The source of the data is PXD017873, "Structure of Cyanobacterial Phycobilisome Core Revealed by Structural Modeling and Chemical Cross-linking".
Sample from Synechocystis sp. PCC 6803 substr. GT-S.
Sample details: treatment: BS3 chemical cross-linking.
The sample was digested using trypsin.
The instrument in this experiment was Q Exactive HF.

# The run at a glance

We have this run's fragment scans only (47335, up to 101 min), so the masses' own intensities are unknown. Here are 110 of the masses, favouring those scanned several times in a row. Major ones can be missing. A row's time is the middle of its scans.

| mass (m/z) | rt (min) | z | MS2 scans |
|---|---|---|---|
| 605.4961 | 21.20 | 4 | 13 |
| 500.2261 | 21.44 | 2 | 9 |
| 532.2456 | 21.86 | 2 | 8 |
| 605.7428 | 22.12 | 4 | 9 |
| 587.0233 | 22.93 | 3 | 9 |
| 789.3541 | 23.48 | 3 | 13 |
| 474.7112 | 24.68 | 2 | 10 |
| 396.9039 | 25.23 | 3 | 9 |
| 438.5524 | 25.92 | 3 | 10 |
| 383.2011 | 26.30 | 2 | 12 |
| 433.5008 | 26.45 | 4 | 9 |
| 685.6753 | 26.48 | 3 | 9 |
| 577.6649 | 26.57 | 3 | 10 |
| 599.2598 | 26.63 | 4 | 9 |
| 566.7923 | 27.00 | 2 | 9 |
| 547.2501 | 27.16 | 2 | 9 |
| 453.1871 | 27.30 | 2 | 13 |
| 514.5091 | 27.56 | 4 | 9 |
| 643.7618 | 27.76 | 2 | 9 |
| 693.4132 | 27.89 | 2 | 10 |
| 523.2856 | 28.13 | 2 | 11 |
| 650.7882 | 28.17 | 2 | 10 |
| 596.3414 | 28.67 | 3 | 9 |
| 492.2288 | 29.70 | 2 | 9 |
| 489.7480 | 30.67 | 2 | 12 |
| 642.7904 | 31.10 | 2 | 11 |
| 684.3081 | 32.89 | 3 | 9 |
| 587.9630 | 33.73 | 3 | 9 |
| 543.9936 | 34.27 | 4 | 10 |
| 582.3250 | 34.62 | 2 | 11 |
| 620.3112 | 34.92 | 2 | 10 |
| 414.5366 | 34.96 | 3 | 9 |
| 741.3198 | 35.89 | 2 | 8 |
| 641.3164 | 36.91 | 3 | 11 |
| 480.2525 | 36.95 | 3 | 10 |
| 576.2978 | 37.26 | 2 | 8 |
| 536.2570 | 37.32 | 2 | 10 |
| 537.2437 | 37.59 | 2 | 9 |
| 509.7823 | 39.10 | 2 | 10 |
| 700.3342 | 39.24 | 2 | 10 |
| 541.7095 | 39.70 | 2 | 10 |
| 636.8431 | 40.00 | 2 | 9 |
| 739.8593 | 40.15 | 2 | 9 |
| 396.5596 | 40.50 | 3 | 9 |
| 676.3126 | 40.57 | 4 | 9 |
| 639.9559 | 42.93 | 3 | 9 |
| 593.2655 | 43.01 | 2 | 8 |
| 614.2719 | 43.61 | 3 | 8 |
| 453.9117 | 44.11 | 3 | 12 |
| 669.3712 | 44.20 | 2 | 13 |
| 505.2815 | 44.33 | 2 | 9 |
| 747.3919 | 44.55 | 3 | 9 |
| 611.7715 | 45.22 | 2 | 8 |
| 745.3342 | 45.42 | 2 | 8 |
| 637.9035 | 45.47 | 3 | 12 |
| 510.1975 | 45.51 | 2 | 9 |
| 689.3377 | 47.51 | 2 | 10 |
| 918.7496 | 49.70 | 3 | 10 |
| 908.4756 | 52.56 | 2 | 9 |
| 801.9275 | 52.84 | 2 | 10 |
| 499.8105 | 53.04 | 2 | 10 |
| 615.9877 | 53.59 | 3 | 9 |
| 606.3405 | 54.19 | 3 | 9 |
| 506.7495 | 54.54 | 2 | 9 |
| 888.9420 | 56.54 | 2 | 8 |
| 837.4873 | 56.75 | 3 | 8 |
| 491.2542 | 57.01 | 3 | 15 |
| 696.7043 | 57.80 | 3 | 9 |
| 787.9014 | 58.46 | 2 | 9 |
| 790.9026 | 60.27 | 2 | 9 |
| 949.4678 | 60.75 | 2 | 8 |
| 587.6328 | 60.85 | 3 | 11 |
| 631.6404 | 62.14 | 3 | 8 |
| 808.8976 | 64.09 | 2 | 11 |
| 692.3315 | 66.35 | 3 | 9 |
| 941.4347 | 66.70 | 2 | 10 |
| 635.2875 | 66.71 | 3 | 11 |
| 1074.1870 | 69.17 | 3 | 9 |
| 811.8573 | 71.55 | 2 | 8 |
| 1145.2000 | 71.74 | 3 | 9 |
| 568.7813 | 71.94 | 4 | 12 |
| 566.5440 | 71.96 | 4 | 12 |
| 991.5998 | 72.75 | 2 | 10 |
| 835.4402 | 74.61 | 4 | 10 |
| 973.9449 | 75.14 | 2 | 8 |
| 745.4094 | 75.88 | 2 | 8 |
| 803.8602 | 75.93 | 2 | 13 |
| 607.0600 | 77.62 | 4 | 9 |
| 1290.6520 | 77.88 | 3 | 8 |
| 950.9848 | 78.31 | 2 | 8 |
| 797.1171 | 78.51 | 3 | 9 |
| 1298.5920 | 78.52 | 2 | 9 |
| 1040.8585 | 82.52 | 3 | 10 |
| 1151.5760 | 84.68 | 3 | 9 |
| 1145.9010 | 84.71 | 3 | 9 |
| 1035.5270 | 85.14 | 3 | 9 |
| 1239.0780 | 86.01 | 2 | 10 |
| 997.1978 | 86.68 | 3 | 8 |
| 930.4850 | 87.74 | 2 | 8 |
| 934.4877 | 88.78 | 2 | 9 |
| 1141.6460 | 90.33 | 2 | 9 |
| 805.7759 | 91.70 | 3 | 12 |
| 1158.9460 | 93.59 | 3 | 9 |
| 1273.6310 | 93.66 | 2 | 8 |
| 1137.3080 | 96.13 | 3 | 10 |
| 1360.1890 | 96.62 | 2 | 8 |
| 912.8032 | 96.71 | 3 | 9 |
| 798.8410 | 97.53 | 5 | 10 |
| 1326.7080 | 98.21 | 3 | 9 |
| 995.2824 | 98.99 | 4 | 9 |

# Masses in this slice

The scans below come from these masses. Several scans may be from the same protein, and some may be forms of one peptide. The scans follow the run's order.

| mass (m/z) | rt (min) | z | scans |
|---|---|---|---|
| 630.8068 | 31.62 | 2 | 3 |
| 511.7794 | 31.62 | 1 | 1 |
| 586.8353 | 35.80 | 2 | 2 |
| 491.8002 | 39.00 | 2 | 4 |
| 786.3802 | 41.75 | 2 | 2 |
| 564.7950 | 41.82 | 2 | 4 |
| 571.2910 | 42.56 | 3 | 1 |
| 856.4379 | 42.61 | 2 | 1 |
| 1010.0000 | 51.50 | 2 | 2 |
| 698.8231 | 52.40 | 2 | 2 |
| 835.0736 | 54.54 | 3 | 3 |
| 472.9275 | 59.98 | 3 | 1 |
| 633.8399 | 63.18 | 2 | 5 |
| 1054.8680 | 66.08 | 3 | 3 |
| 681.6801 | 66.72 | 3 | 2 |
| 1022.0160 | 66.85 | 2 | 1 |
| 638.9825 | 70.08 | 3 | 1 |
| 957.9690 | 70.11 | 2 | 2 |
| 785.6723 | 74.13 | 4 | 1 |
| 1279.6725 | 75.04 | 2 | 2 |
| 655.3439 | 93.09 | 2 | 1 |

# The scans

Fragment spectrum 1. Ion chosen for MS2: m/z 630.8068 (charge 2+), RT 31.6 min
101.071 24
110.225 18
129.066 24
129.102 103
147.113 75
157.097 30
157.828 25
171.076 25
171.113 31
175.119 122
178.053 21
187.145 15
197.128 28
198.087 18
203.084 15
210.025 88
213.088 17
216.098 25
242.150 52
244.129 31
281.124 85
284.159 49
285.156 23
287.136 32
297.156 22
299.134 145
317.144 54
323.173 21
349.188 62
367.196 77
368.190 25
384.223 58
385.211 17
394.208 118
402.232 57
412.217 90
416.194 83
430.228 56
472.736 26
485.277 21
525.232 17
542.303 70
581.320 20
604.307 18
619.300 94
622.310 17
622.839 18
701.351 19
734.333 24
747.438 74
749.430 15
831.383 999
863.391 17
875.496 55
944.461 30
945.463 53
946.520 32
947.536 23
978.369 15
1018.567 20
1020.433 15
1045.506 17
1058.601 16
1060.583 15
Proposed sequence: GASTLPDTEVDR
Assignment confidence: 0.99
Protein: Chaperone protein DnaK2 (dnaK2, P22358)
Peak assignments:
mz,ion
101.071,a2
129.066,b2
175.119,y1
198.087,b3-H2O
216.098,b3
299.134,b4-H2O
317.144,b4
402.232,a5
412.217,b5-H2O
416.194,y7^2+
430.228,b5
472.736,y8^2+
619.300,y5
734.333,y6
831.383,y7
944.461,y8
1045.506,y9

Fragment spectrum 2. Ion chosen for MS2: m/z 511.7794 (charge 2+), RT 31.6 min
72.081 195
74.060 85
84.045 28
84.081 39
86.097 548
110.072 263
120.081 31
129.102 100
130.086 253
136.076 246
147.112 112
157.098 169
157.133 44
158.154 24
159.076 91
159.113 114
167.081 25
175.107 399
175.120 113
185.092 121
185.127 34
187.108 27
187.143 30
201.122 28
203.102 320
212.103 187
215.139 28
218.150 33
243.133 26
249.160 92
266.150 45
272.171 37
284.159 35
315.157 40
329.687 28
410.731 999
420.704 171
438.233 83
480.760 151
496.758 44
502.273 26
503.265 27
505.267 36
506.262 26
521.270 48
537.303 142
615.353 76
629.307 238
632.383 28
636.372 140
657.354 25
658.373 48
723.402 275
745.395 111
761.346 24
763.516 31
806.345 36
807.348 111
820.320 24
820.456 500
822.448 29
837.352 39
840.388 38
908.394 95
Proposed sequence: TTPSVVGYAK
Assignment confidence: 0.99
Protein: Chaperone protein DnaK2 (dnaK2, P22358)
Peak assignments:
mz,ion
72.081,V immonium
74.060,a1
84.081,K-NH3 immonium
129.102,y1-H2O
130.086,y1-NH3
136.076,Y immonium
147.112,y1
157.098,internal VG
159.113,internal SV-CO
175.107,a2
185.092,b2-H2O
187.108,internal SV
201.122,y2-NH3
203.102,b2
218.150,y2
266.150,internal PSV-H2O
284.159,internal PSV
410.731,y8^2+
438.233,y4
503.265,p-NH3^2+
537.303,y5
636.372,y6
723.402,y7
820.456,y8

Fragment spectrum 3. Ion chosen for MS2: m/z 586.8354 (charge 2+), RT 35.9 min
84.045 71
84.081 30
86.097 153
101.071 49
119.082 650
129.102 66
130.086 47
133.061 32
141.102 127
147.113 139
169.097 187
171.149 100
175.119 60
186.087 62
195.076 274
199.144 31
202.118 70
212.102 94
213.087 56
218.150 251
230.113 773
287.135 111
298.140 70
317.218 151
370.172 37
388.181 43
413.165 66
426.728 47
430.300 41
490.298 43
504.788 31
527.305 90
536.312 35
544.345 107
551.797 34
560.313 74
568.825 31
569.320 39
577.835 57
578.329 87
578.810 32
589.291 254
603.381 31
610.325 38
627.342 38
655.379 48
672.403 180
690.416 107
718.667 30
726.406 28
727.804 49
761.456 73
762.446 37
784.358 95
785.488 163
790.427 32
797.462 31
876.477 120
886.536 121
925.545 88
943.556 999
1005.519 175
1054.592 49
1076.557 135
Proposed sequence: TQGTLQNIVAK
Assignment confidence: 0.99
Protein: Prohibitin (phb, P72754)
Peak assignments:
mz,ion
84.045,Q-NH3 immonium
84.081,K-NH3 immonium
86.097,L/I immonium
101.071,Q immonium
129.102,y1-H2O
130.086,y1-NH3
147.113,y1
186.087,internal QG
202.118,a2
212.102,b2-H2O
213.087,b2-NH3
218.150,y2
230.113,b2
287.135,b3
317.218,y3
370.172,b4-H2O
388.181,b4
430.300,y4
527.305,y10-H2O^2+
536.312,y10^2+
544.345,y5
577.835,p-H2O^2+
655.379,y6-NH3
672.403,y6
785.488,y7
886.536,y8
925.545,y9-H2O
943.556,y9
1054.592,y10-NH3

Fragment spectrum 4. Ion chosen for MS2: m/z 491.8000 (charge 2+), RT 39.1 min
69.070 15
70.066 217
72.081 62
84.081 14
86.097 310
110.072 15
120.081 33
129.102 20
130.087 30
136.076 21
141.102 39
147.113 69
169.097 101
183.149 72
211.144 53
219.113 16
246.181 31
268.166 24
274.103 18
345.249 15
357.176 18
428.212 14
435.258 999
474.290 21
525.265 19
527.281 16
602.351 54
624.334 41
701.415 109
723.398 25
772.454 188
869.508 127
Proposed sequence: IPAVQEVVK
Assignment confidence: 0.99
Protein: Chaperone protein DnaK2 (dnaK2, P22358)
Peak assignments:
mz,ion
70.066,P immonium
72.081,V immonium
84.081,K-NH3 immonium
86.097,L/I immonium
129.102,y1-H2O
130.087,y1-NH3
141.102,internal PA-CO
147.113,y1
169.097,internal PA
183.149,a2
211.144,b2
246.181,y2
268.166,internal PAV
345.249,y3
357.176,internal VQE
428.212,internal AVQE
435.258,y8^2+
474.290,y4
525.265,internal PAVQE
602.351,y5
624.334,internal PAVQEV
701.415,y6
772.454,y7
869.508,y8

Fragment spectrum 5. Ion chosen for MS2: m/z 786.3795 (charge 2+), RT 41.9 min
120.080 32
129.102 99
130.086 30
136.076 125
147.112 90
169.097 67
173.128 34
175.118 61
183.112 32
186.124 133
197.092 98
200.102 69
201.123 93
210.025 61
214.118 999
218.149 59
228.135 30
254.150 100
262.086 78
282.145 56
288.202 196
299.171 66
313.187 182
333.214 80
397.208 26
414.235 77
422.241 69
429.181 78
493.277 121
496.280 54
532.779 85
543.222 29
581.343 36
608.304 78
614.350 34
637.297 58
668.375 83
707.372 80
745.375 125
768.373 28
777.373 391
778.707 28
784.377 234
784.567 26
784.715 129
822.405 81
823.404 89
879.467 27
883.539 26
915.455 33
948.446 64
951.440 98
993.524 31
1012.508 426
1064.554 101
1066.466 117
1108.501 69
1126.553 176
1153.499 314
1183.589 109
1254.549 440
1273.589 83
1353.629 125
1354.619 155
Proposed sequence: QAVM[Oxidation]NPGNTFYSVK
Assignment confidence: 0.99
Protein: Chaperone protein DnaK2 (dnaK2, P22358)
Peak assignments:
mz,ion
120.080,F immonium
129.102,y1-H2O
130.086,y1-NH3
136.076,Y immonium
147.112,y1
200.102,b2
282.145,b3-NH3
299.171,b3
333.214,y3
429.181,b4-NH3
496.280,y4
543.222,b5-NH3
637.297,y11^2+
777.373,p-H2O^2+
915.455,y8
1012.508,y9
1126.553,y10
1273.589,y11

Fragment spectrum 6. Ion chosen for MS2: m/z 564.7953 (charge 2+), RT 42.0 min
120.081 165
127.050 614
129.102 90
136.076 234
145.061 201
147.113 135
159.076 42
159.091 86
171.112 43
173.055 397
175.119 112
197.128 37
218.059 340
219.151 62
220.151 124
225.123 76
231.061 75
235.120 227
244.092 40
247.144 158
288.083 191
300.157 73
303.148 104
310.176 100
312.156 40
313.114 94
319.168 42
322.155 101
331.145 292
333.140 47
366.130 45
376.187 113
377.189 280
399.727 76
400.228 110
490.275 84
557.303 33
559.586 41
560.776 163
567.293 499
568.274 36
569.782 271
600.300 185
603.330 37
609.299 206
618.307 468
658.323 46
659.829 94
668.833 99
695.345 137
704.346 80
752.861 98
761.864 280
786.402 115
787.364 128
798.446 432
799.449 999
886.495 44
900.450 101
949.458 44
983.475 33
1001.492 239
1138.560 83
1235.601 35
Proposed sequence: C[Carbamidomethyl]GIPVENAIR
Assignment confidence: 0.80
Protein: Chaperone protein DnaK2 (dnaK2, P22358), if the peptide is right
Peak assignments:
mz,ion
175.119,y1
218.059,b2
303.148,a3
331.145,b3
399.727,y7^2+
798.446,y7
Further peaks fit a co-eluting peptide: GDDATPHTIENSFYK [z=3] - y1 147.113, b2 173.055, b3 288.083, y2 310.176, y5 658.323, y6 787.364, y7 900.450, y8 1001.492, y9 1138.560, y10 1235.601

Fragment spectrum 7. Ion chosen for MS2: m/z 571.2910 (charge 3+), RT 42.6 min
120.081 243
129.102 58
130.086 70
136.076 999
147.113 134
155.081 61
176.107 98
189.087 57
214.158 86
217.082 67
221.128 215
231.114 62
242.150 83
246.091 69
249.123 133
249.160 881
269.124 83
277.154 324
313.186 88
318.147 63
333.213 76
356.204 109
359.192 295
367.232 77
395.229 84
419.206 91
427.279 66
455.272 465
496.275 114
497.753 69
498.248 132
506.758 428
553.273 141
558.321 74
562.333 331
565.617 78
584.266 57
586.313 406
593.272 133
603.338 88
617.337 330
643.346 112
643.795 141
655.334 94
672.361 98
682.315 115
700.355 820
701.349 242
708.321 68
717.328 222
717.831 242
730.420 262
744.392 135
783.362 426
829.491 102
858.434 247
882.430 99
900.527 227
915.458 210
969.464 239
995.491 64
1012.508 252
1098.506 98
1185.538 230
Against scan 5, the neutral mass is about 140.11 Da heavier. Shared peaks include that scan's y1, y3, y4, y8 and y9.
Proposed sequence: RQAVMNPGNTFYSVK
Assignment confidence: 0.99
Protein: Chaperone protein DnaK2 (dnaK2, P22358)
Peak assignments:
mz,ion
120.081,F immonium
129.102,y1-H2O
130.086,y1-NH3
136.076,Y immonium
147.113,y1
155.081,internal PG
221.128,internal TF-CO
231.114,internal VM
246.091,internal MN
249.123,internal TF
269.124,internal NPG
333.213,y3
356.204,b3
419.206,b8-NH3^2+
427.279,a4
455.272,b4
496.275,y4
497.753,y9-H2O^2+
498.248,y9-NH3^2+
506.758,y9^2+
558.321,a5
565.617,p-NH3^3+
586.313,b5
643.346,y5
672.361,a6
700.355,b6
744.392,y6
858.434,y7
915.458,y8
995.491,y9-NH3
1012.508,y9
Further peaks fit a co-eluting peptide: YLFTSESVTEGHPDK [z=3] - b2 277.154, y3 359.192, y5 553.273, y6 682.315, y7 783.362, y8 882.430, y9 969.464, y10 1098.506, y11 1185.538

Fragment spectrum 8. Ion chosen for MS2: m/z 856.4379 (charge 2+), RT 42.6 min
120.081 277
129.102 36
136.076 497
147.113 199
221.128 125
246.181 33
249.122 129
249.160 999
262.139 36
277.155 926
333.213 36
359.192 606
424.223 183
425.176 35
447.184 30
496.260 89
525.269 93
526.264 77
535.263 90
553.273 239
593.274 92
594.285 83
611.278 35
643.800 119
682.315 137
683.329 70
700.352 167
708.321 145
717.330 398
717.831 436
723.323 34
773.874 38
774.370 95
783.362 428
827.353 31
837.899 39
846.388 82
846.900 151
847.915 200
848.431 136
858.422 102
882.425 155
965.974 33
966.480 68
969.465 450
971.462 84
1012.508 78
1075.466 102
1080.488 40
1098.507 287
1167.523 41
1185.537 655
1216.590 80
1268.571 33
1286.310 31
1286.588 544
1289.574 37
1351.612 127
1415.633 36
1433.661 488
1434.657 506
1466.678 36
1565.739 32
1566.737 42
The same neutral mass as scan 7, in a different charge state and at about the same time. Shared peaks include scan 7's b6, y1, y3, y7 and y9.
Proposed sequence: RQAVMNPGNTFYSVK
Assignment confidence: 0.90
Protein: Chaperone protein DnaK2 (dnaK2, P22358)
Peak assignments:
mz,ion
120.081,F immonium
129.102,y1-H2O
136.076,Y immonium
147.113,y1
246.181,y2
333.213,y3
526.264,b10-H2O^2+
535.263,b10^2+
683.329,b6-NH3
700.352,b6
774.370,b14-H2O^2+
847.915,p-NH3^2+
858.422,y7
1012.508,y9
1216.590,b11
1466.678,b13
1565.739,b14
1566.737,b14 isotope
Further peaks fit a co-eluting peptide: YLFTSESVTEGHPDK [z=2] - y2 262.139, b2 277.155, y3 359.192, b3 424.223, b4 525.269, y5 553.273, y6 682.315, y7 783.362, y8 882.425, y9 969.465, y10 1098.507, y11 1185.537, y12 1286.588, b12 1351.612

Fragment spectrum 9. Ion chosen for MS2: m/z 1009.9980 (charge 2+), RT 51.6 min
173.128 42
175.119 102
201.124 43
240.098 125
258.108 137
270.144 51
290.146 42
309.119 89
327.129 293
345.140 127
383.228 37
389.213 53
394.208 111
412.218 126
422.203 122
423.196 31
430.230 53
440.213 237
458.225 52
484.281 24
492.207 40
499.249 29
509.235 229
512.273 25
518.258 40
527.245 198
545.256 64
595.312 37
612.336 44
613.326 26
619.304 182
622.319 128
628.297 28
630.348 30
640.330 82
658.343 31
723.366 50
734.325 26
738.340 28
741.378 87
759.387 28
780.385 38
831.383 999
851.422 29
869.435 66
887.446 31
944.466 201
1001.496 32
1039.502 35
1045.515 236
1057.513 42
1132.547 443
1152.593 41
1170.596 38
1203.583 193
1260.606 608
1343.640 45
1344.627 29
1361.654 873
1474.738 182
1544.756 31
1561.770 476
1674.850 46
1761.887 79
Relative to scan 1, the neutral mass is about 758.38 Da heavier. The peaks in common include scan 1's y1, y5, y6, y7, y8 and y9. Shifted by that mass: that scan's b2 to 887.446 (b9 here).
Proposed sequence: EQSISITGASTLPDTEVDR
Assignment confidence: 0.99
Protein: Chaperone protein DnaK2 (dnaK2, P22358)
Peak assignments:
mz,ion
173.128,internal SI-CO
175.119,y1
201.124,internal SI
240.098,b2-H2O
258.108,b2
290.146,y2
327.129,b3-H2O
345.140,b3
389.213,y3
430.230,a4
440.213,b4-H2O
458.225,b4
518.258,y4
527.245,b5-H2O
545.256,b5
619.304,y5
630.348,a6
640.330,b6-H2O
658.343,b6
734.325,y6
741.378,b7-H2O
759.387,b7
831.383,y7
869.435,b9-H2O
887.446,b9
944.466,y8
1045.515,y9
1057.513,b11-H2O
1132.547,y10
1170.596,b12-H2O
1203.583,y11
1260.606,y12
1343.640,y13-H2O
1344.627,y13-NH3
1361.654,y13
1474.738,y14
1544.756,y15-NH3
1561.770,y15
1674.850,y16
1761.887,y17

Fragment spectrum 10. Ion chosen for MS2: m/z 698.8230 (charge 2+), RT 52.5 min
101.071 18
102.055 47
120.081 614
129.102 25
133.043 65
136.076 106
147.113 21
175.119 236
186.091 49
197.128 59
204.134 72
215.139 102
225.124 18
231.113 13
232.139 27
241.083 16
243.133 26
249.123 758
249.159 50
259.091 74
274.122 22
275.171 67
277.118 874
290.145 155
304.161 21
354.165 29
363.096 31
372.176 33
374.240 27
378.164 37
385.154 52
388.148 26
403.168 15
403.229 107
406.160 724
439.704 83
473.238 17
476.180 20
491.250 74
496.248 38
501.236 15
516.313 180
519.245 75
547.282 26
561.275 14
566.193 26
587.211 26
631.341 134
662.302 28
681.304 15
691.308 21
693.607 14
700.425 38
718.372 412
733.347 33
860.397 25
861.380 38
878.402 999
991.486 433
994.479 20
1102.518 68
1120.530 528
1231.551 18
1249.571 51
Proposed sequence: FEEIC[Carbamidomethyl]SDLIDR
Assignment confidence: 0.99
Protein: Chaperone protein DnaK2 (dnaK2, P22358)
Peak assignments:
mz,ion
102.055,E immonium
120.081,F immonium
133.043,C(cam) immonium
175.119,y1
215.139,internal EI-CO
225.124,internal EI-H2O
241.083,internal EE-H2O
243.133,internal EI
249.123,a2
259.091,internal EE
274.122,internal IC[Carbamidomethyl]
277.118,b2
290.145,y2
354.165,internal EEI-H2O
363.096,internal C[Carbamidomethyl]SD
372.176,internal EEI
378.164,a3
388.148,b3-H2O
403.229,y3
406.160,b3
439.704,y7^2+
476.180,internal IC[Carbamidomethyl]SD
491.250,a4
496.248,y8^2+
501.236,b4-H2O
516.313,y4
519.245,b4
631.341,y5
718.372,y6
860.397,y7-H2O
861.380,y7-NH3
878.402,y7
991.486,y8
1102.518,y9-H2O
1120.530,y9
1231.551,y10-H2O
1249.571,y10

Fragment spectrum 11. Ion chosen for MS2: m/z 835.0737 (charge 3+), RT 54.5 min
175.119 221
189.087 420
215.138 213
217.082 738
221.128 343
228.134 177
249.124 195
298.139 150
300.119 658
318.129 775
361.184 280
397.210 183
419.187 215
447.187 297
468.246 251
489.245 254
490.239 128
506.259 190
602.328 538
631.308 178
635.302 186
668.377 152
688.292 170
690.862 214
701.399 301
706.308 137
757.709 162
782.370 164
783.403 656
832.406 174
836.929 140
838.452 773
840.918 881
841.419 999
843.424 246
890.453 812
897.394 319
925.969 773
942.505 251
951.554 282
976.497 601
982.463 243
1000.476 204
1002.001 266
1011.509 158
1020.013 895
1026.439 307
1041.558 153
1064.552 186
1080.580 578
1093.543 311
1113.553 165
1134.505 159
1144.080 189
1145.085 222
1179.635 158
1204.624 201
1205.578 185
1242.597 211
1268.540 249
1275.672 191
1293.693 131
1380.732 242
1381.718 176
Proposed sequence: SETFSTAVDGQSNVEIHVLQGER
Assignment confidence: 0.99
Protein: Chaperone protein DnaK2 (dnaK2, P22358)
Peak assignments:
mz,ion
175.119,y1
189.087,a2
217.082,b2
221.128,internal TF-CO
249.124,internal TF
300.119,b3-H2O
318.129,b3
361.184,y3
447.187,b4-H2O
489.245,y4
602.328,y5
690.862,y12^2+
701.399,y6
706.308,b7-H2O
783.403,y14^2+
832.406,y15-NH3^2+
838.452,y7
840.918,y15^2+
841.419,y15^2+ isotope
890.453,y16^2+
925.969,y17^2+
951.554,y8
976.497,y18^2+
1011.509,y19-NH3^2+
1020.013,y19^2+
1080.580,y9
1093.543,y20^2+
1144.080,y21^2+
1179.635,y10
1275.672,y11-H2O
1293.693,y11
1380.732,y12

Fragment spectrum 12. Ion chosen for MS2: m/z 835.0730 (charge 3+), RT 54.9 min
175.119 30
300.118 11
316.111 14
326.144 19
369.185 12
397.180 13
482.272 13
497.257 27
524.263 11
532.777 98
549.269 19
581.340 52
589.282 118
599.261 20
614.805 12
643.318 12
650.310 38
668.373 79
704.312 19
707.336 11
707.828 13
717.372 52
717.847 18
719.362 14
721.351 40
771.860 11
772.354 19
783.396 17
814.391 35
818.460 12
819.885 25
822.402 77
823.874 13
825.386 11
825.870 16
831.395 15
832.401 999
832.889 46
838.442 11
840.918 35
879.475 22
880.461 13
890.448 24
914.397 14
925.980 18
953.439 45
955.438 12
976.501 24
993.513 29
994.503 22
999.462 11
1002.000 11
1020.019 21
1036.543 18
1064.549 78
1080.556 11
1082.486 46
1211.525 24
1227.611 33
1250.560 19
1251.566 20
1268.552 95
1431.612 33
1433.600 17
The same precursor as scan 11 and at about the same time. The peaks in common include that scan's y1, y7, y14^2+, y15^2+, y16^2+, y17^2+, y18^2+ and y19^2+.
Proposed sequence: SETFSTAVDGQSNVEIHVLQGER
Assignment confidence: 0.90
Protein: Chaperone protein DnaK2 (dnaK2, P22358)
Peak assignments:
mz,ion
175.119,y1
300.118,b3-H2O
783.396,y14^2+
832.401,y15-NH3^2+
838.442,y7
840.918,y15^2+
890.448,y16^2+
925.980,y17^2+
976.501,y18^2+
999.462,b19-NH3^2+
1020.019,y19^2+

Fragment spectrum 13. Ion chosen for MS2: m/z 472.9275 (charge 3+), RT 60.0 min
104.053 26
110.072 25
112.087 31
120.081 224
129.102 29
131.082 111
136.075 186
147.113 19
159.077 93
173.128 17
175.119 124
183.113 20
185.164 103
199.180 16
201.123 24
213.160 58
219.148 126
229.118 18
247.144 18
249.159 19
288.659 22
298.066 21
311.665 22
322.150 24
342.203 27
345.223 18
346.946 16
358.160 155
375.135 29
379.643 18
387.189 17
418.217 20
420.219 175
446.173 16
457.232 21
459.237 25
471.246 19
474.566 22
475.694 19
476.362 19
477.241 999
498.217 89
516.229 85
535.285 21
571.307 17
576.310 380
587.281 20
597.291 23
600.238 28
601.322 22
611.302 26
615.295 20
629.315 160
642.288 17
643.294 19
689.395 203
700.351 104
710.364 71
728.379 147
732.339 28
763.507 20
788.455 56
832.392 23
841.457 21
Proposed sequence: SALDEIVLVGGSTR
Assignment confidence: 0.99
Protein: Chaperone protein DnaK2 (dnaK2, P22358)
Peak assignments:
mz,ion
112.087,R-NH3 immonium
131.082,a2
159.077,b2
175.119,y1
185.164,internal IV-CO
201.123,internal LD-CO
213.160,internal IV
229.118,internal LD
288.659,y6^2+
342.203,internal EIV
358.160,internal LDE
387.189,b4
420.219,y4
457.232,internal DEIV
459.237,y5-H2O
471.246,internal LDEI
477.241,y5
498.217,b5-H2O
516.229,b5
576.310,y6
601.322,a6
611.302,b6-H2O
629.315,b6
689.395,y7
710.364,b7-H2O
728.379,b7
788.455,y8
841.457,b8

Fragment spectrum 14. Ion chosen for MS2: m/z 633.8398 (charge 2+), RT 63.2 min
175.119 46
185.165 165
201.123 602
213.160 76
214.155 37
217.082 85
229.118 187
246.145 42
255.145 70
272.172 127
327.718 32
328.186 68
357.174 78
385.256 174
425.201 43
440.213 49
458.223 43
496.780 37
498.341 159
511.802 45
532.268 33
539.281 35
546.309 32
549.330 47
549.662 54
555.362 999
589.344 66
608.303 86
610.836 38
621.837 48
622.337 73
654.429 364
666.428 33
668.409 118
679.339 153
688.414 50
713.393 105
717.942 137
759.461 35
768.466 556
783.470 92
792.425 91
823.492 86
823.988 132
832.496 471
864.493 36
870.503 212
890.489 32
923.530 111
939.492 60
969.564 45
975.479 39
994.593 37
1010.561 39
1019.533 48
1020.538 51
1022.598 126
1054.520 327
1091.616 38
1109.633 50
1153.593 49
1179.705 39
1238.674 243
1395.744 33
Proposed sequence: IVDFLAGEFQK
Assignment confidence: 0.90
Protein: Chaperone protein DnaK2 (dnaK2, P22358)
Peak assignments:
mz,ion
185.165,a2
213.160,b2
328.186,b3
608.303,y5
679.339,y6
792.425,y7
939.492,y8
1054.520,y9
1153.593,y10

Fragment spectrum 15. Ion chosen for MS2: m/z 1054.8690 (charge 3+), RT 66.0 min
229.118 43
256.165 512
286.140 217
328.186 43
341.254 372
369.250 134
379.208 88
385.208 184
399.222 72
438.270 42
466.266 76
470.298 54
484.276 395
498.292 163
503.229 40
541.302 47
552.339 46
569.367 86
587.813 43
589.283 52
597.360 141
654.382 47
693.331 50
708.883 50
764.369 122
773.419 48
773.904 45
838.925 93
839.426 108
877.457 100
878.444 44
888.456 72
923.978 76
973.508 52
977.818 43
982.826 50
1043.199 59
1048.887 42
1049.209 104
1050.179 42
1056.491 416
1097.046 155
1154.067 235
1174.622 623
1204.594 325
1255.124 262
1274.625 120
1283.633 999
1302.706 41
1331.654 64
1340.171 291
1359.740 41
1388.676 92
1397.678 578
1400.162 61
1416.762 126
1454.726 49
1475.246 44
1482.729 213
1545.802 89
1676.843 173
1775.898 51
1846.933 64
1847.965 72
Proposed sequence: VVGIDLGTTNSC[Carbamidomethyl]VAVMEGGKPTVIANAEGFR
Assignment confidence: 0.99
Protein: Chaperone protein DnaK2 (dnaK2, P22358)
Peak assignments:
mz,ion
229.118,internal ID
256.165,b3
286.140,internal GID
341.254,a4
369.250,b4
379.208,y3
385.208,internal VGID
399.222,internal GIDL
466.266,b5-H2O
484.276,b5
569.367,a6
587.813,y11^2+
597.360,b6
654.382,b7
693.331,y6
708.883,y14^2+
764.369,y7
838.925,y16^2+
839.426,y16^2+ isotope
877.457,y8
888.456,y17^2+
923.978,y18^2+
973.508,y19^2+
1097.046,y21^2+
1154.067,y22^2+
1174.622,y11
1204.594,y23^2+
1255.124,y24^2+
1274.625,y25-H2O^2+
1283.633,y25^2+
1302.706,y12
1331.654,y26-NH3^2+
1340.171,y26^2+
1359.740,y13
1388.676,y27-H2O^2+
1397.678,y27^2+
1416.762,y14
1482.729,y29^2+
1545.802,y15
1676.843,y16
1775.898,y17
1846.933,y18

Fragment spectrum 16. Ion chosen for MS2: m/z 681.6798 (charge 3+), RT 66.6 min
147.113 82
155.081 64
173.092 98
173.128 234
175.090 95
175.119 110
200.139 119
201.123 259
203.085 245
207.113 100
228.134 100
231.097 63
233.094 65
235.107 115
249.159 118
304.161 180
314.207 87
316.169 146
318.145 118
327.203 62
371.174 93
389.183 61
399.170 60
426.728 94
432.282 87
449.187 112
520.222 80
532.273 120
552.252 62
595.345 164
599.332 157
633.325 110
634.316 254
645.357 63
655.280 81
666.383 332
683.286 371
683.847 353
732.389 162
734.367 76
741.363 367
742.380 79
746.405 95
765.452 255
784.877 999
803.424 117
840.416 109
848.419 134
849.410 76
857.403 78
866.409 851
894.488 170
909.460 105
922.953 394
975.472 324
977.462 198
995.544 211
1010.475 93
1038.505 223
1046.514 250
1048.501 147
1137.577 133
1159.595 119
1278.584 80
Proposed sequence: KFDEITNEATEVAYSVVK
Assignment confidence: 0.99
Protein: Chaperone protein DnaK2 (dnaK2, P22358)
Peak assignments:
mz,ion
147.113,y1
173.128,y3^2+
432.282,y4
595.345,y5
633.325,b5
666.383,y6
734.367,b6
765.452,y7
848.419,b7
894.488,y8
977.462,b8
995.544,y9
1048.501,b9
1278.584,b11

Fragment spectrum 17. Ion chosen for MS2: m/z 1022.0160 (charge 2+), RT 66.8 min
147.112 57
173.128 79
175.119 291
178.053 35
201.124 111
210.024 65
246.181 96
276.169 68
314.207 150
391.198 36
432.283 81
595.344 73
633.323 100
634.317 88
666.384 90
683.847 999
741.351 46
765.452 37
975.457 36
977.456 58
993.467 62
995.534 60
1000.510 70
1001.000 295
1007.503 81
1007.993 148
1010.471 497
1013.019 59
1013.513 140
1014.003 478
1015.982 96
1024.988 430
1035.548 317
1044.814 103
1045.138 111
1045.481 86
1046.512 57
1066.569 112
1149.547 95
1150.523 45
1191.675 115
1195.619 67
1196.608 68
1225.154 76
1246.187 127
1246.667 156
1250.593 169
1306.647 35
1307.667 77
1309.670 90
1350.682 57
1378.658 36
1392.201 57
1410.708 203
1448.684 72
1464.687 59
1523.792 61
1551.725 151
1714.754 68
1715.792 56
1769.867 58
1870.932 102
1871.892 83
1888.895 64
The same neutral mass as scan 16, at another charge and at about the same time. The peaks in common include scan 16's b5, b8, y1, y4, y5, y6, y7 and y9.
Proposed sequence: KFDEITNEATEVAYSVVK
Assignment confidence: 0.99
Protein: Chaperone protein DnaK2 (dnaK2, P22358)
Peak assignments:
mz,ion
147.112,y1
246.181,y2
276.169,b2
391.198,b3
432.283,y4
595.344,y5
633.323,b5
666.384,y6
765.452,y7
977.456,b8
995.534,y9
1013.019,p-H2O^2+
1013.513,p-NH3^2+
1066.569,y10
1149.547,b10
1195.619,y11
1309.670,y12
1410.708,y13
1448.684,b13
1523.792,y14

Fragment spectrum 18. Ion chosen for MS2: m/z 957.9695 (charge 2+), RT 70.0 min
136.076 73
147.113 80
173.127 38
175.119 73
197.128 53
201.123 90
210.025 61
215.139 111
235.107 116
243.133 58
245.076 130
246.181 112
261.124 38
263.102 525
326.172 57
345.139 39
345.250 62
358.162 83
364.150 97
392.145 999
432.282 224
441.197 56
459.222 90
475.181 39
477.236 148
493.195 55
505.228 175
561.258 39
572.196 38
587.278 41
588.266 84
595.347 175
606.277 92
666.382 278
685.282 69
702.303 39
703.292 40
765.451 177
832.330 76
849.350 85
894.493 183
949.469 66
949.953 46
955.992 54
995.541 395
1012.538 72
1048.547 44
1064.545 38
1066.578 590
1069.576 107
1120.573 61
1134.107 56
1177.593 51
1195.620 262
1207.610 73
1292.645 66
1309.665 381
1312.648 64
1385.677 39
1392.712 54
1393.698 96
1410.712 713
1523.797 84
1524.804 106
Compared with scan 17, the neutral mass is about 128.09 Da lighter. Recurring here: that scan's y6, y7, y9, y10, y11, y12, y13 and y14. Shifted by that mass: scan 17's b3 to 263.102 (b2 here), b5 to 505.228 (b4 here).
Proposed sequence: FDEITNEATEVAYSVVK
Assignment confidence: 0.99
Protein: Chaperone protein DnaK2 (dnaK2, P22358)
Peak assignments:
mz,ion
136.076,Y immonium
147.113,y1
197.128,internal IT-H2O
215.139,internal IT
235.107,a2
243.133,internal EI
245.076,internal DE
246.181,y2
263.102,b2
345.139,internal TNE
345.250,y3
358.162,internal DEI
364.150,a3
392.145,b3
432.282,y4
477.236,a4
505.228,b4
588.266,b5-H2O
595.347,y5
606.277,b5
666.382,y6
702.303,b6-H2O
703.292,b6-NH3
765.451,y7
832.330,b7-NH3
894.493,y8
995.541,y9
1066.578,y10
1195.620,y11
1292.645,y12-NH3
1309.665,y12
1392.712,y13-H2O
1410.712,y13
1523.797,y14
1524.804,y14 isotope

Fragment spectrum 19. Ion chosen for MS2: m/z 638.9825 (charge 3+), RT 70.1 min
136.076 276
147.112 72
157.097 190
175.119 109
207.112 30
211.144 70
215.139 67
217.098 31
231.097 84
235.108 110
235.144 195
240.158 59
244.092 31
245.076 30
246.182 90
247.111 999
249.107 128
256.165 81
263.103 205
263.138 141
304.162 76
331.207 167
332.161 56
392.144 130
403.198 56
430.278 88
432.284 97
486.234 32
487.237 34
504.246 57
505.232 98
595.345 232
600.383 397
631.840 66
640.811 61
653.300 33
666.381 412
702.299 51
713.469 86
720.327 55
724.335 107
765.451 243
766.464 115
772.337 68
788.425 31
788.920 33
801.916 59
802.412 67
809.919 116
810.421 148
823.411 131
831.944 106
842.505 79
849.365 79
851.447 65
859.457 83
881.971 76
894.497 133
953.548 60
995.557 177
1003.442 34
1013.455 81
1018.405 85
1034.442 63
The same neutral mass as scan 18, at another charge and at about the same time. Recurring here: that scan's y1, y2, y4, y5, y6, y7, y8 and y9.
Proposed sequence: FDEITNEATEVAYSVVK
Assignment confidence: 0.99
Protein: Chaperone protein DnaK2 (dnaK2, P22358)
Peak assignments:
mz,ion
136.076,Y immonium
147.112,y1
235.108,a2
246.182,y2
263.103,b2
392.144,b3
432.284,y4
505.232,b4
595.345,y5
666.381,y6
702.299,b6-H2O
720.327,b6
765.451,y7
849.365,b7
894.497,y8
995.557,y9
1003.442,b9-H2O

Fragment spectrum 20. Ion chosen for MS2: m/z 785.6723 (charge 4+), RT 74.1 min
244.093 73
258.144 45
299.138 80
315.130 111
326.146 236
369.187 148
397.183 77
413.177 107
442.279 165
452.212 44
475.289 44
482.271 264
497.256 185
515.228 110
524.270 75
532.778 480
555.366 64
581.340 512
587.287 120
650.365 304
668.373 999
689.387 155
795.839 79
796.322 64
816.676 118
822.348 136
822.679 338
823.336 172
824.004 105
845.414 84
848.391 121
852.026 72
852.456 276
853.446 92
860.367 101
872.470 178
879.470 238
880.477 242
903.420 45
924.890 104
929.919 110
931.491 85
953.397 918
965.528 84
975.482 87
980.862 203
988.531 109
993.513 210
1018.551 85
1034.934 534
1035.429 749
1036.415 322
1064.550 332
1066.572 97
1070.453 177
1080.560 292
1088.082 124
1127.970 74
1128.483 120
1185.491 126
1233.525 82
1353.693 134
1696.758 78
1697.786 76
Proposed sequence: AQDGALLEGIHFKPPLVSSVDIYDVTVQK
Assignment confidence: 0.90
Protein: Prohibitin (phb, P72754)
Peak assignments:
mz,ion
258.144,y2-NH3
315.130,b3
475.289,y4
689.387,y6
852.456,y7
880.477,y16^2+
965.528,y8
980.862,y27^3+
1080.560,y9
1088.082,b21^2+
1353.693,y12

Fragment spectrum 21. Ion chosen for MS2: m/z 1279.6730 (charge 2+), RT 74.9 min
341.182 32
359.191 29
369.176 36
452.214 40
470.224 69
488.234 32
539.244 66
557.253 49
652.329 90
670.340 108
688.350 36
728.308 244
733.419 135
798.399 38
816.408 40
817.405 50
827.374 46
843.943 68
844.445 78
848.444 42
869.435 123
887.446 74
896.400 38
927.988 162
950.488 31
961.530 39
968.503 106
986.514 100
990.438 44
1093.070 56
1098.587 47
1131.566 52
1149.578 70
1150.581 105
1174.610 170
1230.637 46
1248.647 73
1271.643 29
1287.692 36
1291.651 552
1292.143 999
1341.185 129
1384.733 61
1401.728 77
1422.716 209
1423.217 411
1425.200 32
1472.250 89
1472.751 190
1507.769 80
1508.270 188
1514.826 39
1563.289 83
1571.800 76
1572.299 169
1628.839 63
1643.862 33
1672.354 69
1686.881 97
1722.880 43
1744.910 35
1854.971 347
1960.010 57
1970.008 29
Proposed sequence: IELSGVSQTEINLPFITATQDGPK
Assignment confidence: 0.90
Protein: Chaperone protein DnaK2 (dnaK2, P22358)
Peak assignments:
mz,ion
817.405,y8
927.988,y17-H2O^2+
1093.070,y21-H2O^2+
1174.610,y11
1271.643,b12
1287.692,y12
1384.733,b13
1401.728,y13
1514.826,y14
1628.839,b15
1643.862,y15
1744.910,y16
1854.971,y17-H2O
1960.010,y18

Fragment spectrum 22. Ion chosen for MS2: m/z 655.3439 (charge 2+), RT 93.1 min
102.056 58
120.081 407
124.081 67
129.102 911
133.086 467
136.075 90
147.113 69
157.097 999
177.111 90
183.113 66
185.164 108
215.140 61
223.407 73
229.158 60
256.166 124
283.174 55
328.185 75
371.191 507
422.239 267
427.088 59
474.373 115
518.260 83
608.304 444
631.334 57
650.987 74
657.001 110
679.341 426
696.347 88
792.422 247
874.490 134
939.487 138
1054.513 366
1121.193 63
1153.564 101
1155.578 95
Against scan 14, this peptide measures about 43.01 Da heavier. The peaks in common include scan 14's y5, y6, y7, y8 and y9. Shifted by that mass: scan 14's b2 to 256.166, b3 to 371.191.
Proposed sequence: [Carbamyl]-IVDFLAGEFQK
Assignment confidence: 0.90
Protein: Chaperone protein DnaK2 (dnaK2, P22358)
Peak assignments:
mz,ion
102.056,E immonium
120.081,F immonium
129.102,a1
147.113,y1
157.097,b1
256.166,b2
371.191,b3
422.239,y3
518.260,b4
608.304,y5
631.334,b5
679.341,y6
792.422,y7
939.487,y8
1054.513,y9

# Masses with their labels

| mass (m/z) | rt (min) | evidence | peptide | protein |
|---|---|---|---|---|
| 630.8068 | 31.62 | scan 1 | GASTLPDTEVDR | dnaK2 |
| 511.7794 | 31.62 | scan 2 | TTPSVVGYAK | dnaK2 |
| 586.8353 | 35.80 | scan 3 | TQGTLQNIVAK | phb |
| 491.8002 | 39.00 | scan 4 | IPAVQEVVK | dnaK2 |
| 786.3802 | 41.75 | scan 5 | QAVM[Oxidation]NPGNTFYSVK | dnaK2 |
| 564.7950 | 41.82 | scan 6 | C[Carbamidomethyl]GIPVENAIR (uncertain) | dnaK2, if the peptide is right |
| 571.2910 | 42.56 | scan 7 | RQAVMNPGNTFYSVK | dnaK2 |
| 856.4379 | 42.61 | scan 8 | RQAVMNPGNTFYSVK | dnaK2 |
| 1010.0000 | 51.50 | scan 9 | EQSISITGASTLPDTEVDR | dnaK2 |
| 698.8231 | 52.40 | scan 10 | FEEIC[Carbamidomethyl]SDLIDR | dnaK2 |
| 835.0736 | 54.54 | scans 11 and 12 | SETFSTAVDGQSNVEIHVLQGER | dnaK2 |
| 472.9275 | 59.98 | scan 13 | SALDEIVLVGGSTR | dnaK2 |
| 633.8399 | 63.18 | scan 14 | IVDFLAGEFQK | dnaK2 |
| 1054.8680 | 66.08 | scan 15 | VVGIDLGTTNSC[Carbamidomethyl]VAVMEGGKPTVIANAEGFR | dnaK2 |
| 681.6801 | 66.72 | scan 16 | KFDEITNEATEVAYSVVK | dnaK2 |
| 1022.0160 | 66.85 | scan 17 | KFDEITNEATEVAYSVVK | dnaK2 |
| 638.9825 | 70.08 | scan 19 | FDEITNEATEVAYSVVK | dnaK2 |
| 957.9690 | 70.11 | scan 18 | FDEITNEATEVAYSVVK | dnaK2 |
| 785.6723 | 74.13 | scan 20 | AQDGALLEGIHFKPPLVSSVDIYDVTVQK | phb |
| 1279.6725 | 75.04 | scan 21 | IELSGVSQTEINLPFITATQDGPK | dnaK2 |
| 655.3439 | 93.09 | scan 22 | [Carbamyl]-IVDFLAGEFQK | dnaK2 |

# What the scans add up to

- Scans 1, 2, 4, 5, 7, 8, 9, 10, 11, 12, 13, 14, 15, 16, 17, 18, 19, 21 and 22: 14 peptides of Chaperone protein DnaK2 (dnaK2, P22358). These scans cover residues 4-44, 56-70, 76-93, 231-241, 266-289, 300-310, 327-349, 418-440 and 491-509 of its 636 residues. Scan 6 may belong here too.
- Scans 3 and 20: 2 peptides of Prohibitin (phb, P72754). These scans cover residues 47-75 and 111-121 of its 282 residues.